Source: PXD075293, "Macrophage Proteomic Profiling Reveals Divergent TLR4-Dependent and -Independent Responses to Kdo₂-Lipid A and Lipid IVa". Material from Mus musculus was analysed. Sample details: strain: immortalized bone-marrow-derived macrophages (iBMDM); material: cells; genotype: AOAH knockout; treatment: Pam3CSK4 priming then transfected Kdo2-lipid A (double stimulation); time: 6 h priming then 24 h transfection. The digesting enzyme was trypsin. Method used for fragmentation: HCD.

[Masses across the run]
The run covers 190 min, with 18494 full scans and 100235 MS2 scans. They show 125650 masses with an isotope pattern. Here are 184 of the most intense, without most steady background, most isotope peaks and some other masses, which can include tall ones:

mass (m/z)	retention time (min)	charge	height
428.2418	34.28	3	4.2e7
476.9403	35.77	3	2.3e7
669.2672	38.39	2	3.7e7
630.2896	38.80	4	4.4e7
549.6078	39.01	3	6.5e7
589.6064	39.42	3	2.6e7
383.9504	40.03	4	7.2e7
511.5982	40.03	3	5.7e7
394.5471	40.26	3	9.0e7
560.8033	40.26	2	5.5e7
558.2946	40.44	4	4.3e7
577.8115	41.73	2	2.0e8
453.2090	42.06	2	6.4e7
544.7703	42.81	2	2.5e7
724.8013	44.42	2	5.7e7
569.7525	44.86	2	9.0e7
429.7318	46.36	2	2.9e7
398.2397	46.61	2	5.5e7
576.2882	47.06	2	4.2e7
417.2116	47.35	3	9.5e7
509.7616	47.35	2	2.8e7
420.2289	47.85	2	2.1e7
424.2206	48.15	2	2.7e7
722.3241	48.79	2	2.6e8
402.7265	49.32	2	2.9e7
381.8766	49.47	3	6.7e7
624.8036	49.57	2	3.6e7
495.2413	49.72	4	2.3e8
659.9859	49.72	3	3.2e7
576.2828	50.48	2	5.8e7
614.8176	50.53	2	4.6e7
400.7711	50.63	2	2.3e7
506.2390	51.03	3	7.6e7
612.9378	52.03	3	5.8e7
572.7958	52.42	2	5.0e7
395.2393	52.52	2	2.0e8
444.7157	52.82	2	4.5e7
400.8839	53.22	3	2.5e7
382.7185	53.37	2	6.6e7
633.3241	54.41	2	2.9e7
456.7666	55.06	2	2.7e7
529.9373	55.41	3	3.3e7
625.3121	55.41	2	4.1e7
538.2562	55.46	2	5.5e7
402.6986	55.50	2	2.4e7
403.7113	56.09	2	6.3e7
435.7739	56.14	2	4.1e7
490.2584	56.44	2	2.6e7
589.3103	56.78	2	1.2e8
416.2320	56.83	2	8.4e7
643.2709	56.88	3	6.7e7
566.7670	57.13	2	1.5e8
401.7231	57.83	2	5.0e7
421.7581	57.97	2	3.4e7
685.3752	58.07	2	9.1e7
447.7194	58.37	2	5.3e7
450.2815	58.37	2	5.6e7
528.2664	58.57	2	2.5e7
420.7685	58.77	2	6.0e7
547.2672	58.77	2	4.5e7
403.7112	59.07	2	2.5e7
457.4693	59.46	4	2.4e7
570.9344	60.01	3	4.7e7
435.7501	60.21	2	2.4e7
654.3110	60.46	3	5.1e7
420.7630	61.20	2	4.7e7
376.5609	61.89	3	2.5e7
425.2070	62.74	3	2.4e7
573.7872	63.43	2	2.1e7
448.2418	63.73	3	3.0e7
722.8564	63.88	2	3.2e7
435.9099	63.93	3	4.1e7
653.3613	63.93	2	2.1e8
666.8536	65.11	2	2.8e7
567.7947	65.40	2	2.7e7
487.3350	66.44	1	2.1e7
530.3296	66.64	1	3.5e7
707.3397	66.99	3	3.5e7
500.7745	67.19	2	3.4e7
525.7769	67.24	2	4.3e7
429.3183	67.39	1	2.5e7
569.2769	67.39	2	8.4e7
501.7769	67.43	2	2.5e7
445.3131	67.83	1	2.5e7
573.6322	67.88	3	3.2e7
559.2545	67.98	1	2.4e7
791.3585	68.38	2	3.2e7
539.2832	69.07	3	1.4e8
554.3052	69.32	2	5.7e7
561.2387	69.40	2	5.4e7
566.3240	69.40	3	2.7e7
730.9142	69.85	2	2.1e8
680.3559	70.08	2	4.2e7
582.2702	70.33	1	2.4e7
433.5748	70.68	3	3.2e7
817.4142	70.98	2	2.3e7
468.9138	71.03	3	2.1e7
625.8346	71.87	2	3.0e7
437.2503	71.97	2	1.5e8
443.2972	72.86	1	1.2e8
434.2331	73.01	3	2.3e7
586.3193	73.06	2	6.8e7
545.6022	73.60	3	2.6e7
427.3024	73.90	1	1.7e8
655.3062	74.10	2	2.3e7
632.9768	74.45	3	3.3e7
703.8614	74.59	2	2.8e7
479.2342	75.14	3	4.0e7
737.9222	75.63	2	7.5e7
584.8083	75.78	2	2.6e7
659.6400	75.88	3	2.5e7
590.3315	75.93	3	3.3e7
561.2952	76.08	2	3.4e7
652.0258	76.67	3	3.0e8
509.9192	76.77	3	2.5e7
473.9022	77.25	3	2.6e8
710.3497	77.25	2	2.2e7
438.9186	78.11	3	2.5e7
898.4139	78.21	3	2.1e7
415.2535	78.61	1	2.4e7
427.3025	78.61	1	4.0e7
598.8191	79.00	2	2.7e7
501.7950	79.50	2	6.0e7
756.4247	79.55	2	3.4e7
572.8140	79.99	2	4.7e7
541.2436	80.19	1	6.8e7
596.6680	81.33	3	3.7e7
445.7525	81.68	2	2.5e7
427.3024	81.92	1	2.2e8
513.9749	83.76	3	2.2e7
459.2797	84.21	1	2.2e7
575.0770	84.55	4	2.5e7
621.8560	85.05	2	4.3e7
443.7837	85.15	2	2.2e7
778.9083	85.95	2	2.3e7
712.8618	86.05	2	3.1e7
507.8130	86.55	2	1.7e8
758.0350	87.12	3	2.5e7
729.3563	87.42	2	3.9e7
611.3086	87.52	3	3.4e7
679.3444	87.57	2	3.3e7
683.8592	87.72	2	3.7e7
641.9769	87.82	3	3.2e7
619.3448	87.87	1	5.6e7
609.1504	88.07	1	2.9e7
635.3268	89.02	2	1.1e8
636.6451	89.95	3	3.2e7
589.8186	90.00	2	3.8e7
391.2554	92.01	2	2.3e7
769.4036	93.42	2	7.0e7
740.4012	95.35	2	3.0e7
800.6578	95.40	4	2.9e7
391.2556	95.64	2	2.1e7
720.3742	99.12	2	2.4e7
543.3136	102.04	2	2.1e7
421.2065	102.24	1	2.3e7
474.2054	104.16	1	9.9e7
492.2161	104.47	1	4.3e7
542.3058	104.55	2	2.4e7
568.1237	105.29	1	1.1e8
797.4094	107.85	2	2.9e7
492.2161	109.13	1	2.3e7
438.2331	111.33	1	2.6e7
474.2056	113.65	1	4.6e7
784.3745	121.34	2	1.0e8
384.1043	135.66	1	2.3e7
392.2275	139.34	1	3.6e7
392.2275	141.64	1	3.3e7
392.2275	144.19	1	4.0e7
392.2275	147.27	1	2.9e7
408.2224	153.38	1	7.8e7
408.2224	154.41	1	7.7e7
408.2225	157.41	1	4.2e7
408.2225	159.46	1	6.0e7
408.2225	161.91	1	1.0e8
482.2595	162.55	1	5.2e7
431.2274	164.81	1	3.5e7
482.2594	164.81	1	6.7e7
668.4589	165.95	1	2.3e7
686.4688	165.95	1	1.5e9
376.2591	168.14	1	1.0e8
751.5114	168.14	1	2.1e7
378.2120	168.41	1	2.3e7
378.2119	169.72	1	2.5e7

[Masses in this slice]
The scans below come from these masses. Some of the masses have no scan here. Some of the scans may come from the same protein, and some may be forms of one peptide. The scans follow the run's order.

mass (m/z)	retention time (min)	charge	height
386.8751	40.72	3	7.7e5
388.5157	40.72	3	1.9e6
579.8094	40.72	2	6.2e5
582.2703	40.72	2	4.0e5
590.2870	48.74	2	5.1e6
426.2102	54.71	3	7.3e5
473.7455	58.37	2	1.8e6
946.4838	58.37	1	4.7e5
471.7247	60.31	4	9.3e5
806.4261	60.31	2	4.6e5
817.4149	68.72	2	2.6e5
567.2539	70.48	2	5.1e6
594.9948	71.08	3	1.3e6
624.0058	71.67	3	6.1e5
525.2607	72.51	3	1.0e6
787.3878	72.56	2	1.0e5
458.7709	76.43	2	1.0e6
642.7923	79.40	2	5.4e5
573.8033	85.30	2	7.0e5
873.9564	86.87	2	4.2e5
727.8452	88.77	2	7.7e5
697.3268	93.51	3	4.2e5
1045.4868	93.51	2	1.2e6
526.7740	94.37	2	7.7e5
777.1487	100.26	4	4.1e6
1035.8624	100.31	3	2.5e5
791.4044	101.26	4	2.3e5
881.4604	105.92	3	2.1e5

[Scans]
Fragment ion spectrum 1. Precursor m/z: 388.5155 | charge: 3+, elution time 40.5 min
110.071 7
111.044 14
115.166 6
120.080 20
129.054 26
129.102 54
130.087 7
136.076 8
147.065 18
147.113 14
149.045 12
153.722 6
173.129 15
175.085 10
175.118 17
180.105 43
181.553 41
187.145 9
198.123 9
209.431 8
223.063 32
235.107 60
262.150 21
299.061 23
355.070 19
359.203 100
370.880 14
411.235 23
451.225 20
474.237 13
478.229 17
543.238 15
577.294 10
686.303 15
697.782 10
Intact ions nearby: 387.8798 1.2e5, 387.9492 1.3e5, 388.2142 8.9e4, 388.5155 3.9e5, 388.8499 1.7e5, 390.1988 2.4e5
Assignment: DFKSPDDPSR
Reliability: 0.99
Protein: Alpha-enolase (Eno1, P17182)
What each peak is:
120.080	imm F
175.118	y1
180.105	y3++
235.107	a2
262.150	y2
359.203	y3
451.225	y8++
478.229	b4
686.303	y6

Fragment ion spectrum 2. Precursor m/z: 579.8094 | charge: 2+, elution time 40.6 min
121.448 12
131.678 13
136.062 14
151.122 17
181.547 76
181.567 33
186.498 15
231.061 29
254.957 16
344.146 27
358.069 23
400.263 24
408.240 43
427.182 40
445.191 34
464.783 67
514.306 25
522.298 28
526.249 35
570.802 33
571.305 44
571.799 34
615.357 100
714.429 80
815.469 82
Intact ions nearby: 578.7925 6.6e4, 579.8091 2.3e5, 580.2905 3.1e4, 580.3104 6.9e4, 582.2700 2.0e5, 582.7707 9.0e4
Assignment: DDLTVTNPKR
Reliability: 0.99
Protein: Alpha-enolase (Eno1, P17182) (or a close relative)
What each peak is:
231.061	b2
344.146	b3
400.263	y3
408.240	y7++
427.182	b4-H2O
445.191	b4
464.783	y8++
514.306	y4
522.298	y9++
526.249	b5-H2O
570.802	precursor-H2O++
571.305	precursor-NH3++
615.357	y5
714.429	y6
815.469	y7

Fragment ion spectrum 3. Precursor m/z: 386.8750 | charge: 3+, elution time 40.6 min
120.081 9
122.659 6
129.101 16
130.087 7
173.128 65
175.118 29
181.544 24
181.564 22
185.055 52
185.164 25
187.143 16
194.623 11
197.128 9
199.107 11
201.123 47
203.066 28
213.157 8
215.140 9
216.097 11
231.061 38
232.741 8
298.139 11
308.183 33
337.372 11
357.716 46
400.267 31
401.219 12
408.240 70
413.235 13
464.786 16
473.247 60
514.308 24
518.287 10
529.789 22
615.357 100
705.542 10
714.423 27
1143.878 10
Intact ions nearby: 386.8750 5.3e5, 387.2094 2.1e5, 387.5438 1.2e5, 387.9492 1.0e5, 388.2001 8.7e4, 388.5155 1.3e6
Same neutral mass as scan 2, at another charge and at about the same time. Shared peaks include scan 2's b2, y3, y4, y5, y6, y7++ and y8++.
Assignment: DDLTVTNPKR
Reliability: 0.99
Protein: Alpha-enolase (Eno1, P17182) (or a close relative)
What each peak is:
173.128	int TV-CO
175.118	y1
187.143	int LT-CO
197.128	int LT-H2O
201.123	int TV
203.066	a2
215.140	int LT
216.097	int TN
231.061	b2
308.183	y5++
357.716	y6++
400.267	y3
408.240	y7++
464.786	y8++
514.308	y4
615.357	y5
714.423	y6

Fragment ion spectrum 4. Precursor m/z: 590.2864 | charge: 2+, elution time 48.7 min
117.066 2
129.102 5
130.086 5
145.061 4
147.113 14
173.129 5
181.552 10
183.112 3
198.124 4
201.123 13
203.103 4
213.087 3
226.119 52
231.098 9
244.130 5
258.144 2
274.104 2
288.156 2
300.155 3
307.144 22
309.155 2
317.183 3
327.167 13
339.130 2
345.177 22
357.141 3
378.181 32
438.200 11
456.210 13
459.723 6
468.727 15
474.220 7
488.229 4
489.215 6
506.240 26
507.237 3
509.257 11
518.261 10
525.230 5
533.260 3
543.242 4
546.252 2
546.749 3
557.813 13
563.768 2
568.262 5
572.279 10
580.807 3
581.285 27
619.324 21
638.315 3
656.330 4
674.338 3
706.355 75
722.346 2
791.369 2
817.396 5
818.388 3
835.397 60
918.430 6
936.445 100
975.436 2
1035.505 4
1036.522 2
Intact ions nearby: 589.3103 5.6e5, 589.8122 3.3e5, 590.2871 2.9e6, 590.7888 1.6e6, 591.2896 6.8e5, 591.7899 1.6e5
Assignment: GSVTESLQAC(cam)K
Reliability: 0.50
Alternative assignments: GSVTESIQAC(cam)K - 0.50
The sequence fits with Ile and with Leu.
Protein: Alpha-enolase (Eno1, P17182) (or a close relative)
What each peak is (first sequence):
117.066	a2
129.102	y1-H2O
130.086	y1-NH3
145.061	b2
147.113	y1
173.129	int VT-CO
183.112	int VT-H2O
201.123	int VT
203.103	int TE-CO
213.087	int TE-H2O
226.119	b3-H2O
231.098	int TE
244.130	b3
288.156	int SVT
307.144	y2
317.183	a4
327.167	b4-H2O
345.177	b4
378.181	y3
456.210	b5-H2O
459.723	y8-H2O++
468.727	y8++
474.220	b5
488.229	y4-H2O
489.215	y4-NH3
506.240	y4
509.257	y9-H2O++
518.261	y9++
543.242	b6-H2O
581.285	precursor-H2O++
619.324	y5
656.330	b7-H2O
674.338	b7
706.355	y6
835.397	y7
918.430	y8-H2O
936.445	y8
1035.505	y9

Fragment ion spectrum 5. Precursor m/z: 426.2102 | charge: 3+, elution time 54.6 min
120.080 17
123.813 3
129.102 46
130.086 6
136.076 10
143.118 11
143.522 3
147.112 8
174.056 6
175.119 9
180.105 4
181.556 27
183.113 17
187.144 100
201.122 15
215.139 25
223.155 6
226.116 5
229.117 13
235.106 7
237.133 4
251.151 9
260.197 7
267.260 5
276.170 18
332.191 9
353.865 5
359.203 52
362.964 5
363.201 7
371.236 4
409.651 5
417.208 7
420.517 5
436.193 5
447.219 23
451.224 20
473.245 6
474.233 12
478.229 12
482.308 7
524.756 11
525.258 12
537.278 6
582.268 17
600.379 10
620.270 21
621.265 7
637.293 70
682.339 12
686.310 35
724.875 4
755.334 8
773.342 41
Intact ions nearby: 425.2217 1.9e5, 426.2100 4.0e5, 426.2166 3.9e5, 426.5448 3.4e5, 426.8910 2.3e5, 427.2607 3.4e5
Against scan 1, this peptide measures about 113.08 Da heavier. Recurring here: scan 1's y1, y3, y3++, y6 and y8++.
Assignment: LDFKSPDDPSR
Reliability: 0.99
Protein: Alpha-enolase (Eno1, P17182)
What each peak is:
120.080	imm F
175.119	y1
180.105	y3++
201.122	a2
229.117	b2
359.203	y3
363.201	int FKS
451.224	y8++
474.233	y4
478.229	int DFKS
524.756	y9++
525.258	y9++ isotope
582.268	y10++
686.310	y6
755.334	y7-H2O
773.342	y7

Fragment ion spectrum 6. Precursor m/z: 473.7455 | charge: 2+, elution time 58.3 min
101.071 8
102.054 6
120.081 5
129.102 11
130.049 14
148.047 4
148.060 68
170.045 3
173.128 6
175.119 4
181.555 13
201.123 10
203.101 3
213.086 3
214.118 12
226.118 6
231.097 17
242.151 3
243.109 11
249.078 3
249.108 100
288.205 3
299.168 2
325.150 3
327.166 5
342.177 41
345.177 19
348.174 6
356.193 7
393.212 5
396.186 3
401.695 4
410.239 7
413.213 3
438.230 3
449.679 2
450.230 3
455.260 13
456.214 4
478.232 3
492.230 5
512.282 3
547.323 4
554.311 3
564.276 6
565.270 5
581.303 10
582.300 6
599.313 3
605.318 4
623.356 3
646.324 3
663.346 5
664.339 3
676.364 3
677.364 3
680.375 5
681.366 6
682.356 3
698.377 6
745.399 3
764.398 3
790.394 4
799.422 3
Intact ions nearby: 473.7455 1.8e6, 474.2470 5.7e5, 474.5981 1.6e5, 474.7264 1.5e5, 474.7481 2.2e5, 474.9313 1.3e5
Assignment: VNQIGSVTE
Reliability: 0.99
Protein: Alpha-enolase (Eno1, P17182) (or a close relative)
What each peak is:
101.071	imm Q
102.054	imm E
130.049	y1-H2O
148.060	y1
173.128	int VT-CO
201.123	int VT
214.118	b2
231.097	y2-H2O
242.151	int QI
243.109	int NQ
249.108	y2
299.168	int QIG
325.150	b3-NH3
342.177	b3
345.177	int GSVT
348.174	y3
356.193	int NQI
413.213	int NQIG
438.230	b4-NH3
455.260	b4
492.230	y5
512.282	b5
581.303	b6-H2O
599.313	b6
605.318	y6
680.375	b7-H2O
698.377	b7
799.422	b8

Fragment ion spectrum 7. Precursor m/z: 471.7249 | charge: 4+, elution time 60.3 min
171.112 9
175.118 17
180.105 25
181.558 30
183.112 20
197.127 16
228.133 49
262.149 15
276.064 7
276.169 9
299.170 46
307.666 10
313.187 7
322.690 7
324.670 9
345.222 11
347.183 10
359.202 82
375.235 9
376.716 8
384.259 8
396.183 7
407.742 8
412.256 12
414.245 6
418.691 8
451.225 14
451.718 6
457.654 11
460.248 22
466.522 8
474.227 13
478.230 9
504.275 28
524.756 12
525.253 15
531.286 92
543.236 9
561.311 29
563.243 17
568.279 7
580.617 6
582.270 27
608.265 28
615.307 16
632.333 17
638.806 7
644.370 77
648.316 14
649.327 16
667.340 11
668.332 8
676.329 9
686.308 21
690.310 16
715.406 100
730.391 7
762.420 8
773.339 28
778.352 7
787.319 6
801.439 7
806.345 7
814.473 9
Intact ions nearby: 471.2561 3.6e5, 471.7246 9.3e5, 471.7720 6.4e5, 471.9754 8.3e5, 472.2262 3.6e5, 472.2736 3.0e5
Assignment: (cam)-SGKYDLDFKSPDDPSR
Reliability: 0.40
Alternative assignments: SGK(cam)YDLDFKSPDDPSR - 0.20; SGKYD(cam)LDFKSPDDPSR - 0.10
The site of the modification is ambiguous.
Protein: Alpha-enolase (Eno1, P17182), if the peptide is right
What each peak is (first sequence):
175.118	y1
180.105	y3++
262.149	y2
313.187	int KSP
359.202	y3
418.691	b7++
451.225	y8++
474.227	y4
478.230	int DFKS
524.756	y9++
525.253	y9++ isotope
580.617	y15+++
582.270	y10++
608.265	b5
638.806	y11++
648.316	b11++
686.308	y6
773.339	y7

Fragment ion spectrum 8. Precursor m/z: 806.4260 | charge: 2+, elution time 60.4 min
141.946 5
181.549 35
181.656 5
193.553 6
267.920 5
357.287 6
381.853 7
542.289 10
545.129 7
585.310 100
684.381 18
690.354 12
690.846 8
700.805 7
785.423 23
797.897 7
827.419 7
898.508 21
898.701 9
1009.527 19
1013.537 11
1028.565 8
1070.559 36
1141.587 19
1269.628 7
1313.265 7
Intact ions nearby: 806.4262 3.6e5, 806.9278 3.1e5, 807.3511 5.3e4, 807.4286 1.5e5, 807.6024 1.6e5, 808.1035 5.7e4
Assignment: LTQQAGDLTVPAGGQR
Reliability: 0.90
Protein: Arfaptin-1 (Arfip1, G5E8V9)
What each peak is:
542.289	b5
585.310	y6
684.381	y7
690.354	y14-H2O++
690.846	y14-NH3++
785.423	y8
827.419	b8
898.508	y9
1009.527	b10-H2O
1013.537	y10
1070.559	y11
1141.587	y12

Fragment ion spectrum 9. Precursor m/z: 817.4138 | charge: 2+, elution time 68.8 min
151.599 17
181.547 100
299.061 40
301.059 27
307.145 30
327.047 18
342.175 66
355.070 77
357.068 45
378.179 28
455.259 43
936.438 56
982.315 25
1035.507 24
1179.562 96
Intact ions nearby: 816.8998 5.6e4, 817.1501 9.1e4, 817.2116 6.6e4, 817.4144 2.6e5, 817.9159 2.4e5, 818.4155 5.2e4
Compared with scan 6, this peptide measures about 687.34 Da heavier. Recurring here: that scan's b3 and b4. Moved by the same mass: that scan's y2 to 936.438 (y8 here), y3 to 1035.507 (y9 here), y5 to 1179.562 (y11 here).
Assignment: VNQIGSVTESLQAC(cam)K
Reliability: 0.60
Alternative assignments: VNQIGSVTESIQAC(cam)K - 0.30
The sequence fits with Ile and with Leu.
Protein: Alpha-enolase (Eno1, P17182) (or a close relative)
What each peak is (first sequence):
307.145	y2
342.175	b3
378.179	y3
455.259	b4
936.438	y8
1035.507	y9
1179.562	y11

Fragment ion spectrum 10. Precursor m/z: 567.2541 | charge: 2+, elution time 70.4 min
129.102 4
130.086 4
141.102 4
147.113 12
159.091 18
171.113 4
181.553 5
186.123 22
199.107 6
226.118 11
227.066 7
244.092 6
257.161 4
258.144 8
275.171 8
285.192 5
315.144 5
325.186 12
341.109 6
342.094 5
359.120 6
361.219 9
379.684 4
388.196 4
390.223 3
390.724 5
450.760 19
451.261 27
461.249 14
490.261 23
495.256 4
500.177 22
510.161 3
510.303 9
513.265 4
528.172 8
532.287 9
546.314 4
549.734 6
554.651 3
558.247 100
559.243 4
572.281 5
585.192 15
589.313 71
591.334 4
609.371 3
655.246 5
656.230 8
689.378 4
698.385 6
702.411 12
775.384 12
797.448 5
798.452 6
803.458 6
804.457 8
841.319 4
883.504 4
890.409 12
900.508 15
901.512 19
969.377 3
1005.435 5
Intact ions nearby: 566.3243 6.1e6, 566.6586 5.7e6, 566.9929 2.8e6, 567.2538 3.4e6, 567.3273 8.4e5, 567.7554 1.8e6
Assignment: QDDWGAWQK
Reliability: 0.99
Protein: Alpha-enolase (Eno1, P17182)
What each peak is:
129.102	y1-H2O
130.086	y1-NH3
147.113	y1
159.091	imm W
227.066	b2-NH3
244.092	b2
257.161	y2-H2O
258.144	y2-NH3
275.171	y2
315.144	int WQ
341.109	b3-H2O
342.094	b3-NH3
359.120	b3
379.684	y6-NH3++
388.196	y6++
461.249	y3
528.172	b4-NH3
532.287	y4
558.247	precursor-H2O++
572.281	y5-NH3
585.192	b5-NH3
589.313	y5
655.246	b6-H2O
656.230	b6-NH3
775.384	y6
841.319	b7-H2O
890.409	y7
969.377	b8-H2O
1005.435	y8

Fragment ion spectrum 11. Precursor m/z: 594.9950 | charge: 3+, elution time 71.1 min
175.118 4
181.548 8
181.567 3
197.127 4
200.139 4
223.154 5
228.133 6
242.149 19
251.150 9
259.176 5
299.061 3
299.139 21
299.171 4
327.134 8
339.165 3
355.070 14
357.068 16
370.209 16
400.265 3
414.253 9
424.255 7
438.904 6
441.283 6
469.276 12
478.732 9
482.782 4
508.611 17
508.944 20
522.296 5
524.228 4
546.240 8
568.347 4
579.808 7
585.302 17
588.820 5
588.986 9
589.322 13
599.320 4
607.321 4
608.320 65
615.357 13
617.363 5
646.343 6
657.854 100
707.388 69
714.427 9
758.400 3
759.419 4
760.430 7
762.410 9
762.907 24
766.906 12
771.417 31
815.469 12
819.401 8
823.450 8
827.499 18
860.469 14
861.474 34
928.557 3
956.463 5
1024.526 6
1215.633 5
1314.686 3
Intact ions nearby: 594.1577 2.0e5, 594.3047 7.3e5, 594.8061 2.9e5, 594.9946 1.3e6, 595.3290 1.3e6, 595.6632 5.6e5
Compared with scan 2, the neutral mass is about 624.36 Da heavier. The peaks in common include scan 2's y3, y5, y6, y7 and y9++.
Assignment: AGIQVVGDDLTVTNPKR
Reliability: 0.99
Protein: Alpha-enolase (Eno1, P17182)
What each peak is:
175.118	y1
200.139	int QV-CO
228.133	int QV
242.149	b3
299.171	int GIQ
370.209	b4
400.265	y3
441.283	a5
469.276	b5
522.296	y9++
568.347	b6
579.808	y10++
588.986	precursor-H2O+++
589.322	precursor-NH3+++
599.320	y11-H2O++
608.320	y11++
615.357	y5
657.854	y12++
707.388	y13++
714.427	y6
762.410	y14-H2O++
762.907	y14-NH3++
771.417	y14++
815.469	y7
928.557	y8
1215.633	y11

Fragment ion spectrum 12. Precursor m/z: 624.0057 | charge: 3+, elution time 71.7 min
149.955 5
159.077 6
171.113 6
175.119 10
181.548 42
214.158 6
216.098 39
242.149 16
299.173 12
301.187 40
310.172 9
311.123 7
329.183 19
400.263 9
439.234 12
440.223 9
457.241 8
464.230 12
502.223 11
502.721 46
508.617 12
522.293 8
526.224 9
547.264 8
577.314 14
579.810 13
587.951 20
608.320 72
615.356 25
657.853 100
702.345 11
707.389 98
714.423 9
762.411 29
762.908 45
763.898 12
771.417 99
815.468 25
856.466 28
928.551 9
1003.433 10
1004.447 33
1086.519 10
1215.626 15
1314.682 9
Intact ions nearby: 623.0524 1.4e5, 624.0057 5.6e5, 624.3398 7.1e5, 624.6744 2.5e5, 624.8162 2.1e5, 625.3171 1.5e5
Relative to scan 11, the neutral mass is about 87.03 Da heavier. Shared peaks include that scan's y8, y9++, y10++, y11, y11++, y12++, y13++ and y14++. Moved by the same mass: scan 11's b3 to 329.183 (b4 here), b4 to 457.241 (b5 here).
Assignment: SAGIQVVGDDLTVTNPKR
Reliability: 0.99
Protein: Alpha-enolase (Eno1, P17182)
What each peak is:
159.077	b2
171.113	int GI
175.119	y1
216.098	b3
242.149	int IQ
299.173	y5-H2O++
301.187	a4
329.183	b4
400.263	y3
439.234	b5-H2O
440.223	b5-NH3
457.241	b5
522.293	y9++
579.810	y10++
608.320	y11++
615.356	y5
657.853	y12++
707.389	y13++
714.423	y6
762.411	y14-H2O++
762.908	y14-NH3++
771.417	y14++
815.468	y7
856.466	y16++
928.551	y8
1215.626	y11
1314.682	y12

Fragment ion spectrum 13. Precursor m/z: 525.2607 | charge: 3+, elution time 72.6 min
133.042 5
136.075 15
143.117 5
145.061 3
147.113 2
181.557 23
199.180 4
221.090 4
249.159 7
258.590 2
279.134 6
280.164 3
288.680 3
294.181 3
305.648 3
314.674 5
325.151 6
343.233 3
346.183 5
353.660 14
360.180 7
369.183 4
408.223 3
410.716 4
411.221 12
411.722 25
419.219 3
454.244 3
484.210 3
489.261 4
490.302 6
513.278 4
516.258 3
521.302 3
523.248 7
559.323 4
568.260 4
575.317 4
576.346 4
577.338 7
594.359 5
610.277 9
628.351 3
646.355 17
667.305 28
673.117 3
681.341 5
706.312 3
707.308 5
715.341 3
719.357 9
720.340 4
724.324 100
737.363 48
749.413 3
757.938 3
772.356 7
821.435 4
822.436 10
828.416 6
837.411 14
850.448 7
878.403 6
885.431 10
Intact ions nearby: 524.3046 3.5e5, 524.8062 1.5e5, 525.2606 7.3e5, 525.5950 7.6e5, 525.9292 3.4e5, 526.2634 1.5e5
Assignment: KLTFSC(cam)LGGSDNFK
Reliability: 0.99
Protein: Prostaglandin E synthase 3 (Ptges3, Q9R0Q7)
What each peak is:
133.042	imm C(cam)
145.061	int GS
147.113	y1
280.164	b5-H2O++
294.181	y2
305.648	y5++
325.151	y6-H2O++
343.233	b3
353.660	y7-H2O++
360.180	b6-H2O++
369.183	b6++
408.223	y3
490.302	b4
523.248	y4
559.323	b5-H2O
577.338	b5
610.277	y5
667.305	y6
706.312	y7-H2O
719.357	b6-H2O
720.340	b6-NH3
724.324	y7
737.363	b6
837.411	y8
850.448	b7

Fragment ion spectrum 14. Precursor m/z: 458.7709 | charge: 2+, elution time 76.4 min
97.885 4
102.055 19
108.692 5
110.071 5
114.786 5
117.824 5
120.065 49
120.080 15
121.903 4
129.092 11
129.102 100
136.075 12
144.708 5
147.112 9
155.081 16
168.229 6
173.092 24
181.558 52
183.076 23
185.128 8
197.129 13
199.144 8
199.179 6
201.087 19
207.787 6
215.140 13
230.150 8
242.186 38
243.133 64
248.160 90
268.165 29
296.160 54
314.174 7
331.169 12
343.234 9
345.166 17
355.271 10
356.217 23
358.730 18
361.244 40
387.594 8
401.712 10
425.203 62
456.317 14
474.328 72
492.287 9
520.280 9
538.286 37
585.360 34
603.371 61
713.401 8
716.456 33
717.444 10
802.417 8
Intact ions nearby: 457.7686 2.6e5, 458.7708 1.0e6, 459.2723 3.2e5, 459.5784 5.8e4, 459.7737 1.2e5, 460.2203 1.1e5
Assignment: EALELLKT
Reliability: 0.99
Protein: Alpha-enolase (Eno1, P17182) (or a close relative)
What each peak is:
102.055	a1
120.065	y1
173.092	a2
183.076	b2-H2O
185.128	int AL
201.087	b2
215.140	int LE-CO
230.150	y2-H2O
242.186	int LK
243.133	int LE
248.160	y2
296.160	b3-H2O
314.174	b3
343.234	y3-H2O
355.271	int LLK
356.217	int LEL
358.730	y6++
361.244	y3
425.203	b4-H2O
456.317	y4-H2O
474.328	y4
538.286	b5-H2O
585.360	y5-H2O
603.371	y5
716.456	y6

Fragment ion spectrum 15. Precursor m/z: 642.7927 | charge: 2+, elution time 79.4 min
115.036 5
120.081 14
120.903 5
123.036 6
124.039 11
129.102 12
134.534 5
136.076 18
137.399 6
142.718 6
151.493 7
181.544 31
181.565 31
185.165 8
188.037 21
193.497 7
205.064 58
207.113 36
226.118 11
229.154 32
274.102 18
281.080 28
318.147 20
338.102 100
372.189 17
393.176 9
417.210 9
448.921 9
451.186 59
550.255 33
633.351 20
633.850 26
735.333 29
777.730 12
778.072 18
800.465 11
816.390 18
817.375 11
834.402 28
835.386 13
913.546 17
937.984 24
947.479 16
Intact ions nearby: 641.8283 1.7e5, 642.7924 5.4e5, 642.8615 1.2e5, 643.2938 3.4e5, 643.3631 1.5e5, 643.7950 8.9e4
Assignment: AGYTDQVVIGM(ox)D
Reliability: 0.85
Protein: Alpha-enolase (Eno1, P17182)
What each peak is:
136.076	imm Y
274.102	y3-CH4SO
281.080	y2
318.147	int IGM(ox)
338.102	y3
393.176	b4
451.186	y4
550.255	y5
735.333	b7
816.390	b8-H2O
817.375	b8-NH3
834.402	b8
947.479	b9

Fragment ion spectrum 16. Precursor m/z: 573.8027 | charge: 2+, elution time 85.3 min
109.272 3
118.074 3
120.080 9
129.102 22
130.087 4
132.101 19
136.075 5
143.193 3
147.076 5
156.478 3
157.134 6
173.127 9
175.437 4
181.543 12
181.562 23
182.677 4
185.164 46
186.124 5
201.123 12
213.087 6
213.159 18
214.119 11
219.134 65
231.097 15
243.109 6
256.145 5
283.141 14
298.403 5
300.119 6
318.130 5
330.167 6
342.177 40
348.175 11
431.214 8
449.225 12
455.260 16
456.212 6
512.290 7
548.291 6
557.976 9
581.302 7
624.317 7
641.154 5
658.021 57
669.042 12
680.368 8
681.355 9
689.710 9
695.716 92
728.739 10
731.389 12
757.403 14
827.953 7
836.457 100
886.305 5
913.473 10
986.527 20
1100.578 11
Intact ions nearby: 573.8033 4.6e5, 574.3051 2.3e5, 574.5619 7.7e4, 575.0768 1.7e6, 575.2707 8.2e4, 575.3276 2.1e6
Assignment: VNQIGSVTESL
Reliability: 0.50
Alternative assignments: VNQIGSVTESI - 0.50
The sequence fits with Ile and with Leu.
Protein: Alpha-enolase (Eno1, P17182) (or a close relative)
What each peak is (first sequence):
132.101	y1
186.124	a2
201.123	y2-H2O
214.119	b2
219.134	y2
300.119	int TES-H2O
318.130	int TES
330.167	y3-H2O
342.177	b3
348.175	y3
431.214	y4-H2O
449.225	y4
455.260	b4
548.291	y5
581.302	b6-H2O
680.368	b7-H2O
681.355	b7-NH3

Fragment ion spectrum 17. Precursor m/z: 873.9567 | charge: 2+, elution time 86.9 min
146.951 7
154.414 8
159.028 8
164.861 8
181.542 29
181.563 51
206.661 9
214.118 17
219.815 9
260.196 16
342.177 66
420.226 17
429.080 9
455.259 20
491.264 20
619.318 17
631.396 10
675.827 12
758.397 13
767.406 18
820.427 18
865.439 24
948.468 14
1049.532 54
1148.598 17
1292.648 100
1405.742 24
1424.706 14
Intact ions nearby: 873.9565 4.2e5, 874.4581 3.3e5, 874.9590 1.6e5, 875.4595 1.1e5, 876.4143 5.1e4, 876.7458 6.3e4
Assignment: VNQIGSVTESLQAC(cam)KL
Reliability: 0.50
Alternative assignments: VNQIGSVTESIQAC(cam)KL - 0.50
The sequence fits with Ile and with Leu.
Protein: Alpha-enolase (Eno1, P17182) (or a close relative)
What each peak is (first sequence):
214.118	b2
260.196	y2
342.177	b3
420.226	y3
455.259	b4
491.264	y4
619.318	y5
758.397	y14-H2O++
767.406	y14++
865.439	precursor-NH3++
948.468	y8
1049.532	y9
1148.598	y10
1292.648	y12
1405.742	y13

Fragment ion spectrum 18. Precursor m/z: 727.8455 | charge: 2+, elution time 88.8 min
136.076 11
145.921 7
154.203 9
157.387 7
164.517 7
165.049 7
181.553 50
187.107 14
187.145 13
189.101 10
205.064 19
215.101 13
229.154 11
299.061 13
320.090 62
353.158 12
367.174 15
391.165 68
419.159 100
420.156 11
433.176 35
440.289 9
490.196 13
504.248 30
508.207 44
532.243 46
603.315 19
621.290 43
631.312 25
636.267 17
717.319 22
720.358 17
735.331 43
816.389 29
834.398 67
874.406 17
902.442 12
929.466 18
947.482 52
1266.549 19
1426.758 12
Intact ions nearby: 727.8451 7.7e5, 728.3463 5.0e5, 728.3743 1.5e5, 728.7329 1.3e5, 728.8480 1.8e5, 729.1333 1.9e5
Relative to scan 15, the neutral mass is about 170.11 Da heavier. Recurring here: that scan's b7, b8 and b9. Moved by the same mass: scan 15's y4 to 621.290 (y6 here), y5 to 720.358 (y7 here).
Assignment: AGYTDQVVIGM(ox)DVA
Reliability: 0.90
Protein: Alpha-enolase (Eno1, P17182)
What each peak is:
136.076	imm Y
187.107	int DV-CO
205.064	int GM(ox)
215.101	int DV
320.090	int GM(ox)D
419.159	int GM(ox)DV
433.176	y4-H2O
440.289	int QVVI
490.196	b5-H2O
508.207	b5
621.290	y6
636.267	b6
717.319	b7-H2O
720.358	y7
735.331	b7
816.389	b8-H2O
834.398	b8
929.466	b9-H2O
947.482	b9

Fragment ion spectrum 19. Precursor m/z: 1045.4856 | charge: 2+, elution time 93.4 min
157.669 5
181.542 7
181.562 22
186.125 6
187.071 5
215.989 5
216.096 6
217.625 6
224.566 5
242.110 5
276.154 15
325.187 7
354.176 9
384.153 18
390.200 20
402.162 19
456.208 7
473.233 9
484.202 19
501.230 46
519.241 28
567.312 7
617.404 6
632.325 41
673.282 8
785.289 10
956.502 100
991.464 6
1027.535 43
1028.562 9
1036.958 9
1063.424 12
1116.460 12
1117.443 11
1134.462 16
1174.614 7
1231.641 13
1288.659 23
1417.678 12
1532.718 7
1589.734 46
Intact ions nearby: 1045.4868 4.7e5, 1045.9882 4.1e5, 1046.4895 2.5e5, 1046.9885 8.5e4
Assignment: DATNVGDEGGFAPNILENKE
Reliability: 0.99
Protein: Alpha-enolase (Eno1, P17182)
What each peak is:
187.071	b2
216.096	int TN
276.154	y2
325.187	int PNI
384.153	b4-H2O
390.200	y3
402.162	b4
473.233	a5
484.202	b5-NH3
501.230	b5
519.241	y4
567.312	int PNILE
632.325	y5
673.282	b7
785.289	b8-NH3
956.502	y8
1027.535	y9
1036.958	precursor-NH3++
1063.424	b11
1116.460	b12-H2O
1117.443	b12-NH3
1134.462	b12
1174.614	y10
1231.641	y11
1288.659	y12
1417.678	y13
1532.718	y14
1589.734	y15

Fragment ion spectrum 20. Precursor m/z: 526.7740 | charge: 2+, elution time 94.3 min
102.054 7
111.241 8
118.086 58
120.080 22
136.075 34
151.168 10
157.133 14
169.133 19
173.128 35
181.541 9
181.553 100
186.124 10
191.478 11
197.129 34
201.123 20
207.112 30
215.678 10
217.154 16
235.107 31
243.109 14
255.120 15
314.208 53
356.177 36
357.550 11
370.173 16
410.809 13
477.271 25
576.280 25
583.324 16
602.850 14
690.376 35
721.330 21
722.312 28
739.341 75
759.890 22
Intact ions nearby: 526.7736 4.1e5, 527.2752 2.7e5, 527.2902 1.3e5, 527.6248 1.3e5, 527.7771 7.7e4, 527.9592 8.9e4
Assignment: SFVQNYPVV
Reliability: 0.99
Protein: Alpha-enolase (Eno1, P17182)
What each peak is:
118.086	y1
120.080	imm F
136.075	imm Y
169.133	int PV-CO
197.129	int PV
207.112	a2
217.154	y2
235.107	b2
243.109	int QN
314.208	y3
477.271	y4
576.280	b5
721.330	b6-H2O
722.312	b6-NH3
739.341	b6

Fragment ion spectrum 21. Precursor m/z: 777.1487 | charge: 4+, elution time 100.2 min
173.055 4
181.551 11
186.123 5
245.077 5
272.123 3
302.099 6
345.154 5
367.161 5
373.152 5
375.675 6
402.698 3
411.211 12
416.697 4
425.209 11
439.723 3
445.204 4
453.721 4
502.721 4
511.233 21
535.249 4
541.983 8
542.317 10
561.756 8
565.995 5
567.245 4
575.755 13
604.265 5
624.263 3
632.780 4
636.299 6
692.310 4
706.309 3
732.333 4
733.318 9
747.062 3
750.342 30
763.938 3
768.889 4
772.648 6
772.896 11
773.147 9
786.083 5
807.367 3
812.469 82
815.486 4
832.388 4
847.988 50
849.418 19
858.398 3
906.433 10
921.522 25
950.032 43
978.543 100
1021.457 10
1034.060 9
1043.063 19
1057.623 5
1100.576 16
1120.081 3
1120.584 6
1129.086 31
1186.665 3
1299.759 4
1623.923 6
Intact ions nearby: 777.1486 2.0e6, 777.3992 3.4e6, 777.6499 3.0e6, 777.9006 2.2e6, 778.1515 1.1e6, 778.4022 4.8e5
Assignment: YGKDATNVGDEGGFAPNILENKEALELLK
Reliability: 0.99
Protein: Alpha-enolase (Eno1, P17182)
What each peak is:
173.055	int GD
186.123	int GK
245.077	int DE
272.123	int VGD
302.099	int GDE
367.161	b7-NH3++
375.675	b7++
416.697	b8-NH3++
425.209	b8++
445.204	b9-NH3++
453.721	b9++
502.721	b10-NH3++
511.233	b10++
535.249	b5
541.983	y14+++
542.317	y14+++ isotope
567.245	b11-NH3++
575.755	b11++
604.265	b12++
624.263	b13-NH3++
632.780	b13++
636.299	b6
706.309	b14++
732.333	b7-H2O
733.318	b7-NH3
750.342	b7
763.938	y13++
772.648	precursor-H2O++++
772.896	precursor-NH3++++
773.147	precursor-NH3++++ isotope
786.083	y22+++
812.469	y14++
815.486	y7
832.388	b8-NH3
847.988	y15++
906.433	b9
921.522	y16++
950.032	y17++
978.543	y18++
1021.457	b10
1034.060	y19-H2O++
1043.063	y19++
1057.623	y9
1100.576	y20++
1120.081	y21-H2O++
1120.584	y21-NH3++
1129.086	y21++
1186.665	y10
1299.759	y11
1623.923	y14

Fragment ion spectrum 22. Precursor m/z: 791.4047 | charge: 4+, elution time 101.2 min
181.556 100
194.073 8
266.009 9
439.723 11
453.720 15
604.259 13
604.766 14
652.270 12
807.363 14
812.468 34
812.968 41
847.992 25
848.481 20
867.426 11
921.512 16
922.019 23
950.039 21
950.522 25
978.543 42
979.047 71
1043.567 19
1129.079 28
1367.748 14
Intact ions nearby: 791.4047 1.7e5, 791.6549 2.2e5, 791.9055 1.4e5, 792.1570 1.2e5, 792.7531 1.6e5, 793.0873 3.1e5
Assignment: (cam)-YGKDATNVGDEGGFAPNILENKEALELLK
Reliability: 0.20
Alternative assignments: YGK(cam)DATNVGDEGGFAPNILENKEALELLK - 0.10
The site of the modification is ambiguous.
Protein: Alpha-enolase (Eno1, P17182), if the peptide is right
What each peak is (first sequence):
453.720	b8++
604.259	b11++
604.766	b11++ isotope
652.270	b13-H2O++
807.363	b7
812.468	y14++
812.968	y14++ isotope
847.992	y15++
921.512	y16++
922.019	y16++ isotope
950.039	y17++
978.543	y18++
979.047	y18++ isotope
1129.079	y21++

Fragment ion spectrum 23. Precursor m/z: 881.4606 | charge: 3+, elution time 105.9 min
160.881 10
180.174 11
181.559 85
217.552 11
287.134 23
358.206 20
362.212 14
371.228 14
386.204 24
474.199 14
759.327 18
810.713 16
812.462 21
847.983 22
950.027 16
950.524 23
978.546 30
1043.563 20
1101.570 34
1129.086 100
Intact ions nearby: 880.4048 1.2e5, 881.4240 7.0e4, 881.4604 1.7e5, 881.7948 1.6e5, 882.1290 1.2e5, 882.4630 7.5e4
Compared with scan 21, the neutral mass is about 463.21 Da lighter. The peaks in common include that scan's y14++, y15++, y17++, y18++ and y21++. Moved by the same mass: scan 21's b7 to 287.134 (b3 here).
Assignment: ATNVGDEGGFAPNILENKEALELLK
Reliability: 0.90
Protein: Alpha-enolase (Eno1, P17182)
What each peak is:
287.134	b3
358.206	a4
386.204	b4
812.462	y14++
847.983	y15++
950.027	y17++
950.524	y17++ isotope
978.546	y18++
1129.086	y21++

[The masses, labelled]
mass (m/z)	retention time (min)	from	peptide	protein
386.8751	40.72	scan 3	DDLTVTNPKR	Eno1 (or a close relative)
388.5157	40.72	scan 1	DFKSPDDPSR	Eno1
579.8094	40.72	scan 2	DDLTVTNPKR	Eno1 (or a close relative)
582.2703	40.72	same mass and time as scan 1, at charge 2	DFKSPDDPSR	Eno1
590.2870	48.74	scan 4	GSVTESLQAC(cam)K (I or L uncertain)	Eno1 (or a close relative)
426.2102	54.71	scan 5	LDFKSPDDPSR	Eno1
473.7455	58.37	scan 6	VNQIGSVTE	Eno1 (or a close relative)
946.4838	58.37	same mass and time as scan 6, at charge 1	VNQIGSVTE	Eno1 (or a close relative)
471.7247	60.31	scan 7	(cam)-SGKYDLDFKSPDDPSR (only a guess)	Eno1, if the peptide is right
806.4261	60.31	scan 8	LTQQAGDLTVPAGGQR	Arfip1
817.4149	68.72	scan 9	VNQIGSVTESLQAC(cam)K (I or L uncertain)	Eno1 (or a close relative)
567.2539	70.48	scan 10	QDDWGAWQK	Eno1
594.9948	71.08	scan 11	AGIQVVGDDLTVTNPKR	Eno1
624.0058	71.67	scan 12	SAGIQVVGDDLTVTNPKR	Eno1
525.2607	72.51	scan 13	KLTFSC(cam)LGGSDNFK	Ptges3
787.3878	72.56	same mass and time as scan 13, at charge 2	KLTFSC(cam)LGGSDNFK	Ptges3
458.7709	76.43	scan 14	EALELLKT	Eno1 (or a close relative)
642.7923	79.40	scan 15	AGYTDQVVIGM(ox)D	Eno1
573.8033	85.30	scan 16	VNQIGSVTESL (I or L uncertain)	Eno1 (or a close relative)
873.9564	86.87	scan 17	VNQIGSVTESLQAC(cam)KL (I or L uncertain)	Eno1 (or a close relative)
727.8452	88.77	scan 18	AGYTDQVVIGM(ox)DVA	Eno1
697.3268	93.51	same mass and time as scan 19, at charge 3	DATNVGDEGGFAPNILENKE	Eno1
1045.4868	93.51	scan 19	DATNVGDEGGFAPNILENKE	Eno1
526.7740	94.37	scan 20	SFVQNYPVV	Eno1
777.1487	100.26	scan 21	YGKDATNVGDEGGFAPNILENKEALELLK	Eno1
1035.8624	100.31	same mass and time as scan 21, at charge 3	YGKDATNVGDEGGFAPNILENKEALELLK	Eno1
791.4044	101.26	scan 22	(cam)-YGKDATNVGDEGGFAPNILENKEALELLK (only a guess)	Eno1, if the peptide is right
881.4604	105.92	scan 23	ATNVGDEGGFAPNILENKEALELLK	Eno1

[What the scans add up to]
- Scans 1, 2, 3, 4, 5, 6, 9, 10, 11, 12, 14, 15, 16, 17, 18, 19, 20, 21 and 23: 18 peptides of Alpha-enolase (Eno1, P17182). These scans cover residues 200-229, 234-247, 259-269, 282-290, 298-306, 310-327 and 344-359 of its 434 residues. 7 of the peptides could also come from a close relative. Scans 7 and 22 may belong here too.